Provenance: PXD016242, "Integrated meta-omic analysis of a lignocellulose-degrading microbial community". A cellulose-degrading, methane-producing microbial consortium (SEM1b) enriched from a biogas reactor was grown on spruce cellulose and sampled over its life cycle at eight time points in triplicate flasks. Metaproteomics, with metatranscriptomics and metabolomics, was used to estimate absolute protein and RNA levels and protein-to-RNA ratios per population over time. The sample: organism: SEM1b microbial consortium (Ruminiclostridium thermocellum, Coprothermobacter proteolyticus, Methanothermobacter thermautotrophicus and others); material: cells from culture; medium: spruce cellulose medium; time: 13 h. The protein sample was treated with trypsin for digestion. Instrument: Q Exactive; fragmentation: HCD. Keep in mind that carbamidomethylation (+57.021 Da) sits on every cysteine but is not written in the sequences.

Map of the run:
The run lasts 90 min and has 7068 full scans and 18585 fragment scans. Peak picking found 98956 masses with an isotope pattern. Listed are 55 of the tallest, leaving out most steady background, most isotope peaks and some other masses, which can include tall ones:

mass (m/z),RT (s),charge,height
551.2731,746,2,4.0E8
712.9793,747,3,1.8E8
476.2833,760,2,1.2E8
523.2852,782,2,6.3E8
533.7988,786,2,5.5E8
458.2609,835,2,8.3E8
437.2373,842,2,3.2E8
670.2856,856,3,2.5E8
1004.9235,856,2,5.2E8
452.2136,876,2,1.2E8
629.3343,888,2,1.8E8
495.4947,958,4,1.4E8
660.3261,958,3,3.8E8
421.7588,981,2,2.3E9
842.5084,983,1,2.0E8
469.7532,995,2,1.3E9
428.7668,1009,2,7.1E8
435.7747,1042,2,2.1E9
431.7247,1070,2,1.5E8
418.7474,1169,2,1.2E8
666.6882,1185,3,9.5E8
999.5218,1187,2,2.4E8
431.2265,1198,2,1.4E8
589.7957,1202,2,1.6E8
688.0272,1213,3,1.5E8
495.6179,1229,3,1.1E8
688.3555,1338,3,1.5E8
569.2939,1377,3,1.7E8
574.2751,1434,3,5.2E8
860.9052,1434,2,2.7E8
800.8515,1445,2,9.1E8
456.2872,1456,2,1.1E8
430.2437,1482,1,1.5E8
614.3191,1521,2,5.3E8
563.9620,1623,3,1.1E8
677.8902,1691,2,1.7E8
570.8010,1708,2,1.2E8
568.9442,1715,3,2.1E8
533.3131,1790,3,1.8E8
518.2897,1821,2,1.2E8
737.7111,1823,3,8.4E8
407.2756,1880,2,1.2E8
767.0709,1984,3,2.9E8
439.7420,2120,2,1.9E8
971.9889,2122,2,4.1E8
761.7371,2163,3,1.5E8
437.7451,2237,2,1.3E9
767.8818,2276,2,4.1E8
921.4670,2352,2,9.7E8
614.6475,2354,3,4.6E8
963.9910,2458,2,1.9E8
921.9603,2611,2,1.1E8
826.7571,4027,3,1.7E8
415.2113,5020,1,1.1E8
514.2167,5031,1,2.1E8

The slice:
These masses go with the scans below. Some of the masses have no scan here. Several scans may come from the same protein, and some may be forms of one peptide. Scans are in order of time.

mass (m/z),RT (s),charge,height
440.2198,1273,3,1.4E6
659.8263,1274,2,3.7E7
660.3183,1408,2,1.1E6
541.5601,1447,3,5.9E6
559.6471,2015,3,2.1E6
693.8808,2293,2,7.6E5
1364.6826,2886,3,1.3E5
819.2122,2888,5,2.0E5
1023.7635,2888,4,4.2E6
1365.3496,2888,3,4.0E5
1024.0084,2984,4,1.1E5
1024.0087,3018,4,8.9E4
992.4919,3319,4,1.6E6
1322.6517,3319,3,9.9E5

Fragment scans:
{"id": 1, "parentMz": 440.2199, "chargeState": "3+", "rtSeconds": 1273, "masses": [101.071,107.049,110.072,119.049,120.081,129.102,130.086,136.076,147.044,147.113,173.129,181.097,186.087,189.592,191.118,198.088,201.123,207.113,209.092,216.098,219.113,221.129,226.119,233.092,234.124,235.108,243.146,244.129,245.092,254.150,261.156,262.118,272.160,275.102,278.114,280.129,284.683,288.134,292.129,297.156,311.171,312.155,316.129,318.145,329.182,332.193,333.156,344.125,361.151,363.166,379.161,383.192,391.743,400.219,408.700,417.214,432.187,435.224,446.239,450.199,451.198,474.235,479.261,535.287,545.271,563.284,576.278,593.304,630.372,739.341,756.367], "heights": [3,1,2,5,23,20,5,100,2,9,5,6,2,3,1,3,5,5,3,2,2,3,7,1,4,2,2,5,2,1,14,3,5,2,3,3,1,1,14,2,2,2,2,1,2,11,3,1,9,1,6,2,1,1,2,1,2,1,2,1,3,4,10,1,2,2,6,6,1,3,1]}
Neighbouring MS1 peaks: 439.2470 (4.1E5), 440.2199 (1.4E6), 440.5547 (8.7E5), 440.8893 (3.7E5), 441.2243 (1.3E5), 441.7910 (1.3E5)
Assigned peaks:
101.071: Q immonium
120.081: F immonium
129.102: y1-H2O
130.086: y1-NH3
136.076: Y immonium
147.113: y1
173.129: internal SL-CO
186.087: internal AN
191.118: internal FA-CO
198.088: internal QS-H2O
201.123: internal SL
207.113: internal AY-CO
216.098: internal QS
219.113: internal FA
234.124: internal NF-CO
235.108: internal AY
243.146: y2-H2O
244.129: y2-NH3
254.150: internal SLA-H2O
261.156: y2
262.118: internal NF
272.160: internal SLA
275.102: b2-NH3
278.114: internal YN
292.129: b2
297.156: y5++
311.171: internal QSL-H2O
329.182: internal QSL
332.193: y3
333.156: internal NFA
361.151: b3-H2O
379.161: b3
400.219: internal QSLA
435.224: internal SLAY
474.235: b4-H2O
479.261: y4
535.287: a5
545.271: b5-H2O
563.284: b5
576.278: y5-NH3
593.304: y5
739.341: y6-NH3
756.367: y6
Peptide: YQSLAYNFANK [almost certain]

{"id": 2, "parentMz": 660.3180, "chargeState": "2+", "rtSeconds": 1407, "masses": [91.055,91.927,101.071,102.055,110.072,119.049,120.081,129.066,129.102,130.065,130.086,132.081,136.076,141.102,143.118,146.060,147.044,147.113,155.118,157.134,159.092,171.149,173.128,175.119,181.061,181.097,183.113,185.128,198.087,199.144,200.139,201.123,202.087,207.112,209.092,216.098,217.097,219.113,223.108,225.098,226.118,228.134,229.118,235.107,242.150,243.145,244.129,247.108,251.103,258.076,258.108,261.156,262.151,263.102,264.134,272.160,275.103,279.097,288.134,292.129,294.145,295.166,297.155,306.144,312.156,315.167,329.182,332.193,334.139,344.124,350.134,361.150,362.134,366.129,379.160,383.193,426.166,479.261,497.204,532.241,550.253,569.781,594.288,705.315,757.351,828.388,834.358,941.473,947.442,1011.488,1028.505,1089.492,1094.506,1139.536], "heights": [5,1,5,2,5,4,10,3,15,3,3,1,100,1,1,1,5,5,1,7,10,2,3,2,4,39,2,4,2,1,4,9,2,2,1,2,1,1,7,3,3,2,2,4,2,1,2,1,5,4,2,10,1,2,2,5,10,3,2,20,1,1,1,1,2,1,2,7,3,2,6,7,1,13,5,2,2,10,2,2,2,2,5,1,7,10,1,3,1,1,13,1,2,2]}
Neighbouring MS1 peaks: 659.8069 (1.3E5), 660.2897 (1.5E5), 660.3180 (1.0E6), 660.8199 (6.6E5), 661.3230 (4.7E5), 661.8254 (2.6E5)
Relative to scan 1, this peptide measures about 0.98 Da heavier. Shared peaks include that scan's b2, b3, y1, y2, y3 and y4. Shifted by that mass: scan 1's y5 to 594.288, y6 to 757.351.
Assigned peaks:
101.071: Q immonium
120.081: F immonium
129.102: y1-H2O
130.086: y1-NH3
136.076: Y immonium
147.113: y1
157.134: internal LA-CO
173.128: internal SL-CO
183.113: internal SL-H2O
185.128: internal LA
198.087: internal QS-H2O
201.123: internal SL
207.112: internal AY-CO
216.098: internal QS
219.113: internal FA
235.107: internal AY
243.145: y2-H2O
244.129: y2-NH3
251.103: internal YN[Deamidated]-CO
261.156: y2
263.102: internal N[Deamidated]F
264.134: a2
272.160: internal SLA
275.103: b2-NH3
279.097: internal YN[Deamidated]
292.129: b2
315.167: y3-NH3
329.182: internal QSL
332.193: y3
334.139: internal N[Deamidated]FA
350.134: internal AYN[Deamidated]
361.150: b3-H2O
362.134: b3-NH3
379.160: b3
426.166: internal YN[Deamidated]F
479.261: y4
497.204: internal AYN[Deamidated]F
569.781: y10-H2O++
594.288: y5
757.351: y6
828.388: y7
941.473: y8
1028.505: y9
1139.536: y10-NH3
Peptide: YQSLAYN[Deamidated]FANK [almost certain]

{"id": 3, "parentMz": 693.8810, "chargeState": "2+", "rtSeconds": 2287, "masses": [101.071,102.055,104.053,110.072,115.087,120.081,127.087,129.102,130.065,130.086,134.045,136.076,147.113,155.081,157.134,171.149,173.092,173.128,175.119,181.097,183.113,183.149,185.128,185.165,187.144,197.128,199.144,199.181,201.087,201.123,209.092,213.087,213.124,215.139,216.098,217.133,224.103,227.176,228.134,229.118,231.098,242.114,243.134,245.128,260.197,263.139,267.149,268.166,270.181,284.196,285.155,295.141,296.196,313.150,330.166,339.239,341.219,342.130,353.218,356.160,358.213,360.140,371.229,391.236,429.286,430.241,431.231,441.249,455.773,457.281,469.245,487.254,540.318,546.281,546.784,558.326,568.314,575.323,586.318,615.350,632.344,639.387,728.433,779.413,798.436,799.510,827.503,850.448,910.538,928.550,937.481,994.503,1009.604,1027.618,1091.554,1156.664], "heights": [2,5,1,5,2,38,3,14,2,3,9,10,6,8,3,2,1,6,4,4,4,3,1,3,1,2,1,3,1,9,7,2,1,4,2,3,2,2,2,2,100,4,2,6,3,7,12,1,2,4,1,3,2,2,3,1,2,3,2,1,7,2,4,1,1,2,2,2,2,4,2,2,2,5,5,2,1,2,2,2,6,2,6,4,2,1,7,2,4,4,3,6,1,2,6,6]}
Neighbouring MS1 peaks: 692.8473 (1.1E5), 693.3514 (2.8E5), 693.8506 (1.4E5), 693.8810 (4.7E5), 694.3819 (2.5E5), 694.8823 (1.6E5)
Assigned peaks:
102.055: E immonium
120.081: F immonium
134.045: y1
173.128: internal VT-CO
183.113: internal VT-H2O
201.123: internal VT
213.087: y2-H2O
215.139: internal IE-CO
217.133: internal PF-CO
229.118: internal VE
231.098: y2
243.134: internal IE
245.128: internal PF
330.166: internal TVE
342.130: y3-H2O
353.218: b3-H2O
358.213: internal PFL
360.140: y3
371.229: b3
455.773: b8-H2O++
457.281: internal PFLV
487.254: internal IEPF
558.326: internal PFLVT
615.350: b5
728.433: b6
799.510: a7
827.503: b7
910.538: b8-H2O
928.550: b8
1009.604: b9-H2O
1027.618: b9
1156.664: b10
Peptide: KIEPFLVTVEPD [almost certain]

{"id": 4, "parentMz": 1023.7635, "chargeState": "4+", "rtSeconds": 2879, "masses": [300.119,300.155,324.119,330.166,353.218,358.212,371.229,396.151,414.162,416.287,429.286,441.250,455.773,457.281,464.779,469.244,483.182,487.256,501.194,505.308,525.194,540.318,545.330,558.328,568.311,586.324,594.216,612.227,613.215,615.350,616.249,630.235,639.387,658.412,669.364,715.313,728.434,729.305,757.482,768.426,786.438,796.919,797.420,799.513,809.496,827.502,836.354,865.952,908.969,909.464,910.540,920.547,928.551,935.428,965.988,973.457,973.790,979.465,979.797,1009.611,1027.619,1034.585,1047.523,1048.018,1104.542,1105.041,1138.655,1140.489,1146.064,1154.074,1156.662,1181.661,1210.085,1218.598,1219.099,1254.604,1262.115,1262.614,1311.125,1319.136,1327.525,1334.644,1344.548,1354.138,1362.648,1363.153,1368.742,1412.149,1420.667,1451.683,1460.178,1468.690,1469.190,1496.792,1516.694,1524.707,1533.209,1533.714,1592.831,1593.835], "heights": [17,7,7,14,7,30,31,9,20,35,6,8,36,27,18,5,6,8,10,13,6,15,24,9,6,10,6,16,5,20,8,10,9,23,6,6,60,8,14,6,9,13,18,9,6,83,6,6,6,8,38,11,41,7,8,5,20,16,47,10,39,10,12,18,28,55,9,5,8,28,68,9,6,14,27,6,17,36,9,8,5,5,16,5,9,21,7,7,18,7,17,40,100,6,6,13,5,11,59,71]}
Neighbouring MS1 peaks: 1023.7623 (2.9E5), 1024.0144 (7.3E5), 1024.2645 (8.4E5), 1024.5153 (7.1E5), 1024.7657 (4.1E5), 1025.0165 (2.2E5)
Relative to scan 3, the neutral mass is about 2705.28 Da heavier. The peaks in common include that scan's b3, b5, b6, b7, b8, b9 and b10.
Assigned peaks:
300.119: internal PDS
300.155: internal IEG
330.166: internal TVE
353.218: b3-H2O
358.212: internal PFL
371.229: b3
414.162: internal PDSN
416.287: y4
455.773: b8-H2O++
457.281: internal PFLV
464.779: b8++
487.256: internal IEPF
501.194: internal PDSNS
505.308: b9-H2O++
545.330: y5
558.328: internal PFLVT
615.350: b5
630.235: internal PDSNSE
658.412: y6
728.434: b6
757.482: y7
796.919: y14++
797.420: y14++ M+1
799.513: a7
809.496: b7-H2O
827.502: b7
908.969: y16++
909.464: y16++ M+1
910.540: b8-H2O
920.547: y8
928.551: b8
965.988: y17++
979.465: y26+++
979.797: y26+++ M+1
1009.611: b9-H2O
1027.619: b9
1034.585: y9
1047.523: y18++
1048.018: y18++ M+1
1104.542: y19++
1105.041: y19++ M+1
1138.655: b10-H2O
1154.074: y20++
1156.662: b10
1181.661: y10
1210.085: y21-NH3++
1218.598: y21++
1219.099: y21++ M+1
1262.115: y22++
1262.614: y22++ M+1
1319.136: y23++
1354.138: y24-NH3++
1362.648: y24++
1363.153: y24++ M+1
1368.742: b12
1460.178: y26-NH3++
1468.690: y26++
1469.190: y26++ M+1
1524.707: y27-NH3++
1533.209: y27++
1533.714: y27++ M+1
1592.831: y14
1593.835: y14 M+1
Peptide: KIEPFLVTVEPDSNSEVNYNSHPGQEFNYVIEGVLK [almost certain]

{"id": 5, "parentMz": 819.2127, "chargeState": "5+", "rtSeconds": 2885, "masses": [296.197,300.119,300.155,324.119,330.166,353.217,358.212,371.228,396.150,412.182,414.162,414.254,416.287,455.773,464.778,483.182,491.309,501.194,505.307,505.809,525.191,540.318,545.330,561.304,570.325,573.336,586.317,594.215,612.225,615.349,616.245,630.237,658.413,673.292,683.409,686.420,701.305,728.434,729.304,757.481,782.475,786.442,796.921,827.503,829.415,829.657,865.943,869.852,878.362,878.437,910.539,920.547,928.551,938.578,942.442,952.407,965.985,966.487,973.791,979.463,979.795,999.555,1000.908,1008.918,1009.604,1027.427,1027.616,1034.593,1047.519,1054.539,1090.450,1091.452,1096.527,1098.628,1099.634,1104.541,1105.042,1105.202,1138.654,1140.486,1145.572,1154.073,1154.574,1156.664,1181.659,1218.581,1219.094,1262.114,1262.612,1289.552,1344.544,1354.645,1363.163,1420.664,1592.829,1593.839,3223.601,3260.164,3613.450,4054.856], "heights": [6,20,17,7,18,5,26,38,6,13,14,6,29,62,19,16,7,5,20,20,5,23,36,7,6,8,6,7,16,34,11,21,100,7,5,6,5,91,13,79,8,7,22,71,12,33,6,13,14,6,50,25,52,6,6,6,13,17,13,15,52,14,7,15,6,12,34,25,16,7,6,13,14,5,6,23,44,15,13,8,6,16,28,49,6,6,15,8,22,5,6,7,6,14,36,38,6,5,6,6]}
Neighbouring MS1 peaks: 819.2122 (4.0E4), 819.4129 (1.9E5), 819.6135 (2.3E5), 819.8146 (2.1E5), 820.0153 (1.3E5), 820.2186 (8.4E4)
Same neutral mass as scan 4, in a different charge state and at about the same time. Recurring here: scan 4's y14, y14++, y17++, y18++, y19++, y20++, y22++ and y26+++.
Assigned peaks:
300.119: internal PDS
300.155: internal IEG
330.166: internal TVE
353.217: b3-H2O
358.212: internal PFL
371.228: b3
412.182: internal PGQE
414.162: internal PDSN
414.254: b7++
416.287: y4
455.773: b8-H2O++
464.778: b8++
501.194: internal PDSNS
505.307: b9-H2O++
505.809: b9-H2O++ M+1
545.330: y5
570.325: b10-NH3++
615.349: b5
630.237: internal PDSNSE
658.413: y6
673.292: internal PGQEFN
728.434: b6
757.481: y7
796.921: y14++
827.503: b7
910.539: b8-H2O
920.547: y8
928.551: b8
965.985: y17++
966.487: y17++ M+1
979.463: y26+++
979.795: y26+++ M+1
1009.604: b9-H2O
1027.616: b9
1034.593: y9
1047.519: y18++
1104.541: y19++
1105.042: y19++ M+1
1138.654: b10-H2O
1145.572: y20-NH3++
1154.073: y20++
1154.574: y20++ M+1
1156.664: b10
1181.659: y10
1262.114: y22++
1262.612: y22++ M+1
1592.829: y14
1593.839: y14 M+1
Peptide: KIEPFLVTVEPDSNSEVNYNSHPGQEFNYVIEGVLK [almost certain]

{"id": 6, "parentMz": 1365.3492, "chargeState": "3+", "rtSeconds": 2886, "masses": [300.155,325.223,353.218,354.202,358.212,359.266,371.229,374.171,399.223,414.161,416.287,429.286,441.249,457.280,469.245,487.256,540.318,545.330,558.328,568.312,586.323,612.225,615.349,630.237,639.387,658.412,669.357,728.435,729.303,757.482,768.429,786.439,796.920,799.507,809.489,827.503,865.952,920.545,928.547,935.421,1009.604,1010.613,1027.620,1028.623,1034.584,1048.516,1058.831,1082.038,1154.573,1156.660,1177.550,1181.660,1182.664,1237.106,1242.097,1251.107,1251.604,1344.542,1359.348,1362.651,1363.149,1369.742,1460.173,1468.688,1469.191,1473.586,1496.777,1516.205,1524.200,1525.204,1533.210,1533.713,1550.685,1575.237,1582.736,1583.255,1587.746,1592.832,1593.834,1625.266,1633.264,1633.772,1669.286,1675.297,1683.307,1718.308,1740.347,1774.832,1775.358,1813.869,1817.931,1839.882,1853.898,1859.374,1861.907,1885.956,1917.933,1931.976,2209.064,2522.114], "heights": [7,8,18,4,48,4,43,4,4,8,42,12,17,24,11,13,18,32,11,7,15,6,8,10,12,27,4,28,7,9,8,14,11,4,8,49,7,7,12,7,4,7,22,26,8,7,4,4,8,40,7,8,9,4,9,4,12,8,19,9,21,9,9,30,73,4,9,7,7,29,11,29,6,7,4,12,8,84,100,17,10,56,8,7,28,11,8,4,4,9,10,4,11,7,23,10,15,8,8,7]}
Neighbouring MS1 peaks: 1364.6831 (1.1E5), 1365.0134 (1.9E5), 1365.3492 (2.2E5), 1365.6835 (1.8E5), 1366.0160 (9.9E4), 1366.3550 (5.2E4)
Assigned peaks:
300.155: internal IEG
353.218: b3-H2O
354.202: b3-NH3
358.212: internal PFL
359.266: y3
371.229: b3
374.171: internal EPF
399.223: internal VIEG
414.161: internal PDSN
416.287: y4
457.280: internal PFLV
487.256: internal IEPF
545.330: y5
558.328: internal PFLVT
615.349: b5
630.237: internal PDSNSE
658.412: y6
728.435: b6
757.482: y7
796.920: y14++
799.507: a7
809.489: b7-H2O
827.503: b7
920.545: y8
928.547: b8
1009.604: b9-H2O
1010.613: b9-H2O M+1
1027.620: b9
1028.623: b9 M+1
1034.584: y9
1154.573: y20++
1156.660: b10
1181.660: y10
1182.664: y10 M+1
1242.097: b22-H2O++
1251.107: b22++
1251.604: b22++ M+1
1359.348: parent-NH3+++
1363.149: y24++
1460.173: y26-H2O++
1469.191: y26++
1525.204: y27-NH3++
1533.713: y27++
1583.255: y28++
1592.832: y14
1593.834: y14 M+1
1625.266: y29-NH3++
1633.772: y29++
1683.307: y30++
1718.308: b30++
1774.832: b31++
1859.374: b33-NH3++
1861.907: y33++
1917.933: y34-NH3++
1931.976: y17
2209.064: y19
Peptide: KIEPFLVTVEPDSNSEVNYN[Deamidated]SHPGQEFNYVIEGVLK as its M+1 isotope [about even]; KIEPFLVTVEPDSNSEVN[Deamidated]YNSHPGQEFNYVIEGVLK as its M+1 isotope [less likely]; KIEPFLVTVEPDSN[Deamidated]SEVNYNSHPGQEFNYVIEGVLK as its M+1 isotope [less likely]; KIEPFLVTVEPDSNSEVNYNSHPGQ[Deamidated]EFNYVIEGVLK as its M+1 isotope [less likely]

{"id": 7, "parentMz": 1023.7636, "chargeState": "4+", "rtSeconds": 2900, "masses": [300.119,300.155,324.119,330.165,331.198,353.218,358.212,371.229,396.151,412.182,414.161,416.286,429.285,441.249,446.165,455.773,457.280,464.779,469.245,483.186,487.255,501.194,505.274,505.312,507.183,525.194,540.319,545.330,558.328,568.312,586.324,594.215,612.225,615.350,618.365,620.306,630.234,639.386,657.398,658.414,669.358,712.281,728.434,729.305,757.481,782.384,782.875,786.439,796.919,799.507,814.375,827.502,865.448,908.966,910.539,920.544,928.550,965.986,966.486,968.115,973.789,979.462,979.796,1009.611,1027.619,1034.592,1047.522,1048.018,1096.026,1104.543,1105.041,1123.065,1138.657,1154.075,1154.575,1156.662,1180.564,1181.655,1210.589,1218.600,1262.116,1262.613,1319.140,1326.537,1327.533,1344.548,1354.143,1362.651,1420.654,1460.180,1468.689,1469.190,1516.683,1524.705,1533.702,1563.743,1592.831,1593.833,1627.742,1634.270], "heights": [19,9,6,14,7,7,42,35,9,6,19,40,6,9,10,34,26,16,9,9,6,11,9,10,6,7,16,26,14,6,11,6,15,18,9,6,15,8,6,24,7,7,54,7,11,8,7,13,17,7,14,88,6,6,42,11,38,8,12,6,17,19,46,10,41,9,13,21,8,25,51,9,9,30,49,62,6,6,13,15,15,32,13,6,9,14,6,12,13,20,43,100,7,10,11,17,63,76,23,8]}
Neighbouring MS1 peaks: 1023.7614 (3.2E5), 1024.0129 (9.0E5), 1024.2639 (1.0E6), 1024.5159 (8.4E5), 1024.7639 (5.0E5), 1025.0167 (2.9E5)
Same precursor as scan 4 and at about the same time. Shared peaks include that scan's y19++, y20++, y21++, y22++, y23++, y24++, y26++ and y26+++.
Assigned peaks:
300.119: internal PDS
300.155: internal IEG
330.165: internal TVE
353.218: b3-H2O
358.212: internal PFL
371.229: b3
412.182: internal PGQE
414.161: internal PDSN
416.286: y4
455.773: b8-H2O++
457.280: internal PFLV
464.779: b8++
487.255: internal IEPF
501.194: internal PDSNS
505.312: b9-H2O++
545.330: y5
558.328: internal PFLVT
615.350: b5
630.234: internal PDSNSE
657.398: internal PFLVTV
658.414: y6
728.434: b6
757.481: y7
796.919: y14++
799.507: a7
827.502: b7
865.448: y15++
908.966: y16++
910.539: b8-H2O
920.544: y8
928.550: b8
965.986: y17++
966.486: y17++ M+1
979.462: y26+++
979.796: y26+++ M+1
1009.611: b9-H2O
1027.619: b9
1034.592: y9
1047.522: y18++
1048.018: y18++ M+1
1096.026: y19-NH3++
1104.543: y19++
1105.041: y19++ M+1
1138.657: b10-H2O
1154.075: y20++
1154.575: y20++ M+1
1156.662: b10
1181.655: y10
1218.600: y21++
1262.116: y22++
1262.613: y22++ M+1
1319.140: y23++
1354.143: y24-NH3++
1362.651: y24++
1460.180: y26-NH3++
1468.689: y26++
1469.190: y26++ M+1
1524.705: y27-NH3++
1592.831: y14
1593.833: y14 M+1
Peptide: KIEPFLVTVEPDSNSEVNYNSHPGQEFNYVIEGVLK [almost certain]

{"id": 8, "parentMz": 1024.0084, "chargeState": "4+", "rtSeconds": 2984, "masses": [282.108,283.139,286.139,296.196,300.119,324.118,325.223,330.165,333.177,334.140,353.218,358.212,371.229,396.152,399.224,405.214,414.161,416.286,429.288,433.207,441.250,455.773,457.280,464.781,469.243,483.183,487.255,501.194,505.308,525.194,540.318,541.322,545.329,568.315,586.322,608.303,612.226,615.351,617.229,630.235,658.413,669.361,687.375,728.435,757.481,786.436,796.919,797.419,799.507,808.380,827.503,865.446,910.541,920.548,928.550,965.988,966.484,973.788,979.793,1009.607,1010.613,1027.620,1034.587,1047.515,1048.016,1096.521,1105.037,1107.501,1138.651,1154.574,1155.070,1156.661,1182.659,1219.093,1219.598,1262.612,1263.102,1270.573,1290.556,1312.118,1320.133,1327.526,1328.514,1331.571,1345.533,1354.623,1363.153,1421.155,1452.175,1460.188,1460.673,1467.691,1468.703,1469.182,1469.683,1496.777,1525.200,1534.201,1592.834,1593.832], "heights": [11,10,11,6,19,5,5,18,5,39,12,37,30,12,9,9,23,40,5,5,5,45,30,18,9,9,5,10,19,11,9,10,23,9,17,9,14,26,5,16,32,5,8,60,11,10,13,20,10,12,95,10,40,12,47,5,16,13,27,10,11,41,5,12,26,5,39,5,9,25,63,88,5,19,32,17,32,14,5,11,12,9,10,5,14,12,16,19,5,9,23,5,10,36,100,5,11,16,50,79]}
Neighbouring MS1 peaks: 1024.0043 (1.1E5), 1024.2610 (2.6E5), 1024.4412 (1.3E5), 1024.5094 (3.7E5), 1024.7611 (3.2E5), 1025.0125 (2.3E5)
Assigned peaks:
282.108: internal PDS-H2O
283.139: internal PGQ
286.139: internal EGV
300.119: internal PDS
330.165: internal TVE
353.218: b3-H2O
358.212: internal PFL
371.229: b3
399.224: internal VIEG
414.161: internal PDSN
416.286: y4
455.773: b8-H2O++
457.280: internal PFLV
464.781: b8++
487.255: internal IEPF
501.194: internal PDSNS
505.308: b9-H2O++
545.329: y5
615.351: b5
630.235: internal PDSNSE
658.413: y6
728.435: b6
757.481: y7
796.919: y14++
797.419: y14++ M+1
799.507: a7
827.503: b7
865.446: y15++
910.541: b8-H2O
920.548: y8
928.550: b8
966.484: y17++
979.793: y26+++
1009.607: b9-H2O
1010.613: b9-H2O M+1
1027.620: b9
1034.587: y9
1048.016: y18++
1096.521: y19-NH3++
1105.037: y19++
1138.651: b10-H2O
1154.574: y20++
1155.070: y20++ M+1
1156.661: b10
1219.093: y21++
1219.598: y21++ M+1
1262.612: y22++
1263.102: y22++ M+1
1354.623: y24-NH3++
1363.153: y24++
1460.188: y26-H2O++
1460.673: y26-NH3++
1469.182: y26++
1469.683: y26++ M+1
1525.200: y27-NH3++
1592.834: y14
1593.832: y14 M+1
Peptide: KIEPFLVTVEPDSNSEVNYN[Deamidated]SHPGQEFNYVIEGVLK [about even]; KIEPFLVTVEPDSNSEVN[Deamidated]YNSHPGQEFNYVIEGVLK [less likely]; KIEPFLVTVEPDSNSEVNYNSHPGQ[Deamidated]EFNYVIEGVLK [less likely]
The fragments leave the site open.

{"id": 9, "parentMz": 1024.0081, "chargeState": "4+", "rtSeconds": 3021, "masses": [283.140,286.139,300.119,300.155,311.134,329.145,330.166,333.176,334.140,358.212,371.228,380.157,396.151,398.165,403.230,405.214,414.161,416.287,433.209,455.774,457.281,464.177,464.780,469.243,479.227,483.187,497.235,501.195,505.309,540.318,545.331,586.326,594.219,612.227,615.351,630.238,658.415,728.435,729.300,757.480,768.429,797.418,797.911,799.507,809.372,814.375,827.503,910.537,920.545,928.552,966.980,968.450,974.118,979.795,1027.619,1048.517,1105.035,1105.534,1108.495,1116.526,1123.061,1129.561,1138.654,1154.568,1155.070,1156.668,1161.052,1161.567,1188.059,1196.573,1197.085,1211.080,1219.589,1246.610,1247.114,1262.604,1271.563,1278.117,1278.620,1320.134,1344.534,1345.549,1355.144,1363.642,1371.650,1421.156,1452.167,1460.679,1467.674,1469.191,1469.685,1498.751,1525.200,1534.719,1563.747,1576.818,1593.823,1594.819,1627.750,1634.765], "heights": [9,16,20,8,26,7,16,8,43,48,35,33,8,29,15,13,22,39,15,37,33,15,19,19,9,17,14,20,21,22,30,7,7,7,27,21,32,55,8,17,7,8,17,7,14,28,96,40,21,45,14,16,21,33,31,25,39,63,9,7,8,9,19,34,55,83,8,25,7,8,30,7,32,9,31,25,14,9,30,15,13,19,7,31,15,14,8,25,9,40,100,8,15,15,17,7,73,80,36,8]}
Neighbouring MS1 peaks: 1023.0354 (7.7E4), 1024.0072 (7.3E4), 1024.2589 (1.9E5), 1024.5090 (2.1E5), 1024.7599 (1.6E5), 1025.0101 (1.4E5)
Assigned peaks:
286.139: internal EGV
300.119: internal PDS
300.155: internal IEG
330.166: internal TVE
358.212: internal PFL
371.228: b3
414.161: internal PDSN
416.287: y4
455.774: b8-H2O++
457.281: internal PFLV
464.780: b8++
501.195: internal PDSNS
505.309: b9-H2O++
545.331: y5
615.351: b5
630.238: internal PDSNSE
658.415: y6
728.435: b6
757.480: y7
797.418: y14++
799.507: a7
827.503: b7
910.537: b8-H2O
920.545: y8
928.552: b8
979.795: y26+++
1027.619: b9
1105.035: y19++
1105.534: y19++ M+1
1129.561: b20-H2O++
1138.654: b10-H2O
1154.568: y20++
1155.070: y20++ M+1
1156.668: b10
1262.604: y22++
1278.620: b34+++
1460.679: y26-NH3++
1469.191: y26++
1469.685: y26++ M+1
1525.200: y27-NH3++
1593.823: y14
1594.819: y14 M+1
Peptide: KIEPFLVTVEPDSNSEVNYNSHPGQ[Deamidated]EFNYVIEGVLK [about even]; KIEPFLVTVEPDSNSEVNYNSHPGQEFN[Deamidated]YVIEGVLK [about even]
The fragments leave the site open.

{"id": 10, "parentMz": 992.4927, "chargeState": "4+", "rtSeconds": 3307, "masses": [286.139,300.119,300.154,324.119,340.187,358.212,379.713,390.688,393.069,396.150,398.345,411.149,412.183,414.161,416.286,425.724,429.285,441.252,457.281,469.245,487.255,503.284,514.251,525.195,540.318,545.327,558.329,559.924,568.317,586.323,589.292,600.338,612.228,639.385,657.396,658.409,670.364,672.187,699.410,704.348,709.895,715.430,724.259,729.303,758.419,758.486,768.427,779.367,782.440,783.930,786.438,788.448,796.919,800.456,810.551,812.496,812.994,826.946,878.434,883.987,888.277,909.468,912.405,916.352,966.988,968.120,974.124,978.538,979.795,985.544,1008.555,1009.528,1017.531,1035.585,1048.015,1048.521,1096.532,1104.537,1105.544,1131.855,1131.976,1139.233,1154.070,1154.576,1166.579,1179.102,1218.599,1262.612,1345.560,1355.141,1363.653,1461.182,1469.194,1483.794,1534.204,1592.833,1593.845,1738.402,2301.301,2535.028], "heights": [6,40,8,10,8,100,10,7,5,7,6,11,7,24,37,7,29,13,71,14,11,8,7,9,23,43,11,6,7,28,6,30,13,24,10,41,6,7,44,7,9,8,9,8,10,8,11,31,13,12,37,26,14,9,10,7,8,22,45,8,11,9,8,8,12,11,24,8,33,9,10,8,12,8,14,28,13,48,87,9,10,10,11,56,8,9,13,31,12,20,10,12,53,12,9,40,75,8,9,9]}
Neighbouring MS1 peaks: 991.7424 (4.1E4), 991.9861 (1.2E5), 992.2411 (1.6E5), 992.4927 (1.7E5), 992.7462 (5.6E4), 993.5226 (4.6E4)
Assigned peaks:
286.139: internal EGV
300.119: internal PDS
300.154: internal IEG
340.187: b3
358.212: internal PFL
412.183: internal PGQE
414.161: internal PDSN
416.286: y4
457.281: internal PFLV
469.245: b4-H2O
487.255: b4
545.327: y5
558.329: internal PFLVT
600.338: b5
657.396: internal PFLVTV
658.409: y6
699.410: b6
782.440: b7-H2O
796.919: y14++
800.456: b7
1104.537: y19++
1154.070: y20++
1154.576: y20++ M+1
1218.599: y21++
1592.833: y14
1593.845: y14 M+1
Peptide: IEPFLVTVEPDSNSEVNYNSHPGQEFNYVIEGVLK as its M+3 isotope [more likely than not]; IEPFLVTVEPDSN[Deamidated]SEVNYNSHPGQEFNYVIEGVLK as its M+2 isotope [less likely]
The 1 Da shift has two readings: isotope or deamidation.

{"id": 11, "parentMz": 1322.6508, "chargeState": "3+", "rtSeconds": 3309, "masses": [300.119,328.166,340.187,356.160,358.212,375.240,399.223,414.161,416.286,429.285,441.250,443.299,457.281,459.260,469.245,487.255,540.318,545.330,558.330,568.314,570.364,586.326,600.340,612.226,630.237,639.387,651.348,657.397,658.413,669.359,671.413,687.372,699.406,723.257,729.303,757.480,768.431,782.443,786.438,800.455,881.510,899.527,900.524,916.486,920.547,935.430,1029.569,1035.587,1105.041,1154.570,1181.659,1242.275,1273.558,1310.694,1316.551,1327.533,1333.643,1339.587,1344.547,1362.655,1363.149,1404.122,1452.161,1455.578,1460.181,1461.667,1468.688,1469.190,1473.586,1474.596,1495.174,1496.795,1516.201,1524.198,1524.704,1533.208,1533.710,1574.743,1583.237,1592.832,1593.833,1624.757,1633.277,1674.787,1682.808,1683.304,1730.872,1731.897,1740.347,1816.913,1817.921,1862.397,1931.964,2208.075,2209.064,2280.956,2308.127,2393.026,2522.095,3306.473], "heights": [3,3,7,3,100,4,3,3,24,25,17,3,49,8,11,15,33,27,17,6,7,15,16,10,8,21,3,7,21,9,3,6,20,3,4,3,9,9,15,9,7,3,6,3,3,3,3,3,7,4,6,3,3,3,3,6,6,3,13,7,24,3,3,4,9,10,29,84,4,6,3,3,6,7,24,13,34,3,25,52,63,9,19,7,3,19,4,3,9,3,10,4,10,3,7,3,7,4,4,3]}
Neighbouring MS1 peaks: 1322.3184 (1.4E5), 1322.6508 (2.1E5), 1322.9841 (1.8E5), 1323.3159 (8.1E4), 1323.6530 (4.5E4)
Assigned peaks:
300.119: internal PDS
340.187: b3
358.212: internal PFL
399.223: internal VIEG
414.161: internal PDSN
416.286: y4
457.281: internal PFLV
459.260: a4
469.245: b4-H2O
487.255: b4
545.330: y5
558.330: internal PFLVT
600.340: b5
630.237: internal PDSNSE
657.397: internal PFLVTV
658.413: y6
671.413: a6
699.406: b6
757.480: y7
782.443: b7-H2O
800.455: b7
881.510: b8-H2O
899.527: b8
900.524: b8 M+1
920.547: y8
1105.041: y19++
1154.570: y20++
1181.659: y10
1310.694: y11
1363.149: y24++
1460.181: y26-H2O++
1469.190: y26++
1524.704: y27-H2O++
1533.710: y27++
1574.743: y28-NH3++
1583.237: y28++
1593.833: y14
1624.757: y29-H2O++
1674.787: y30-NH3++
1683.304: y30++
1730.872: y15
1817.921: y16
1931.964: y17
2209.064: y19
2308.127: y20
Peptide: IEPFLVTVEPDSNSEVNYNSHPGQ[Deamidated]EFNYVIEGVLK as its M+1 isotope [about even]; IEPFLVTVEPDSNSEVNYN[Deamidated]SHPGQEFNYVIEGVLK as its M+1 isotope [about even]

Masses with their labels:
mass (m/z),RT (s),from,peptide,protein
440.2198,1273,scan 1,YQSLAYNFANK,Cupin 2 conserved barrel domain protein (A3DCV9)
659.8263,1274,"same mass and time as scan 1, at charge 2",YQSLAYNFANK,Cupin 2 conserved barrel domain protein (A3DCV9)
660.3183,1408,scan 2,YQSLAYN[Deamidated]FANK,Cupin 2 conserved barrel domain protein (A3DCV9)
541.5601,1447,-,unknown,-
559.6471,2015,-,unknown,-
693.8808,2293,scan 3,KIEPFLVTVEPD,Cupin 2 conserved barrel domain protein (A3DCV9)
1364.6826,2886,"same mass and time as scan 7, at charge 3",KIEPFLVTVEPDSNSEVNYNSHPGQEFNYVIEGVLK,Cupin 2 conserved barrel domain protein (A3DCV9)
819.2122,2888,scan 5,KIEPFLVTVEPDSNSEVNYNSHPGQEFNYVIEGVLK,Cupin 2 conserved barrel domain protein (A3DCV9)
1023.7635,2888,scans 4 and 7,KIEPFLVTVEPDSNSEVNYNSHPGQEFNYVIEGVLK,Cupin 2 conserved barrel domain protein (A3DCV9)
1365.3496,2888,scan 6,KIEPFLVTVEPDSNSEVNYN[Deamidated]SHPGQEFNYVIEGVLK as its M+1 isotope (uncertain),Cupin 2 conserved barrel domain protein (A3DCV9)
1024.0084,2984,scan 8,KIEPFLVTVEPDSNSEVNYN[Deamidated]SHPGQEFNYVIEGVLK (site uncertain),Cupin 2 conserved barrel domain protein (A3DCV9)
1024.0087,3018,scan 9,KIEPFLVTVEPDSNSEVNYNSHPGQ[Deamidated]EFNYVIEGVLK (site uncertain),Cupin 2 conserved barrel domain protein (A3DCV9)
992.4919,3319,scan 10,IEPFLVTVEPDSNSEVNYNSHPGQEFNYVIEGVLK as its M+3 isotope (uncertain),Cupin 2 conserved barrel domain protein (A3DCV9)
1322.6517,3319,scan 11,IEPFLVTVEPDSNSEVNYNSHPGQ[Deamidated]EFNYVIEGVLK as its M+1 isotope (uncertain),Cupin 2 conserved barrel domain protein (A3DCV9)

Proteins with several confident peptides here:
- Scans 1, 2, 3, 4, 5, 6, 7, 8, 9, 10 and 11: 4 peptides of Cupin 2 conserved barrel domain protein (Cthe_0552, A3DCV9, Acetivibrio thermocellus). These scans cover residues 96-142 of its 183 residues.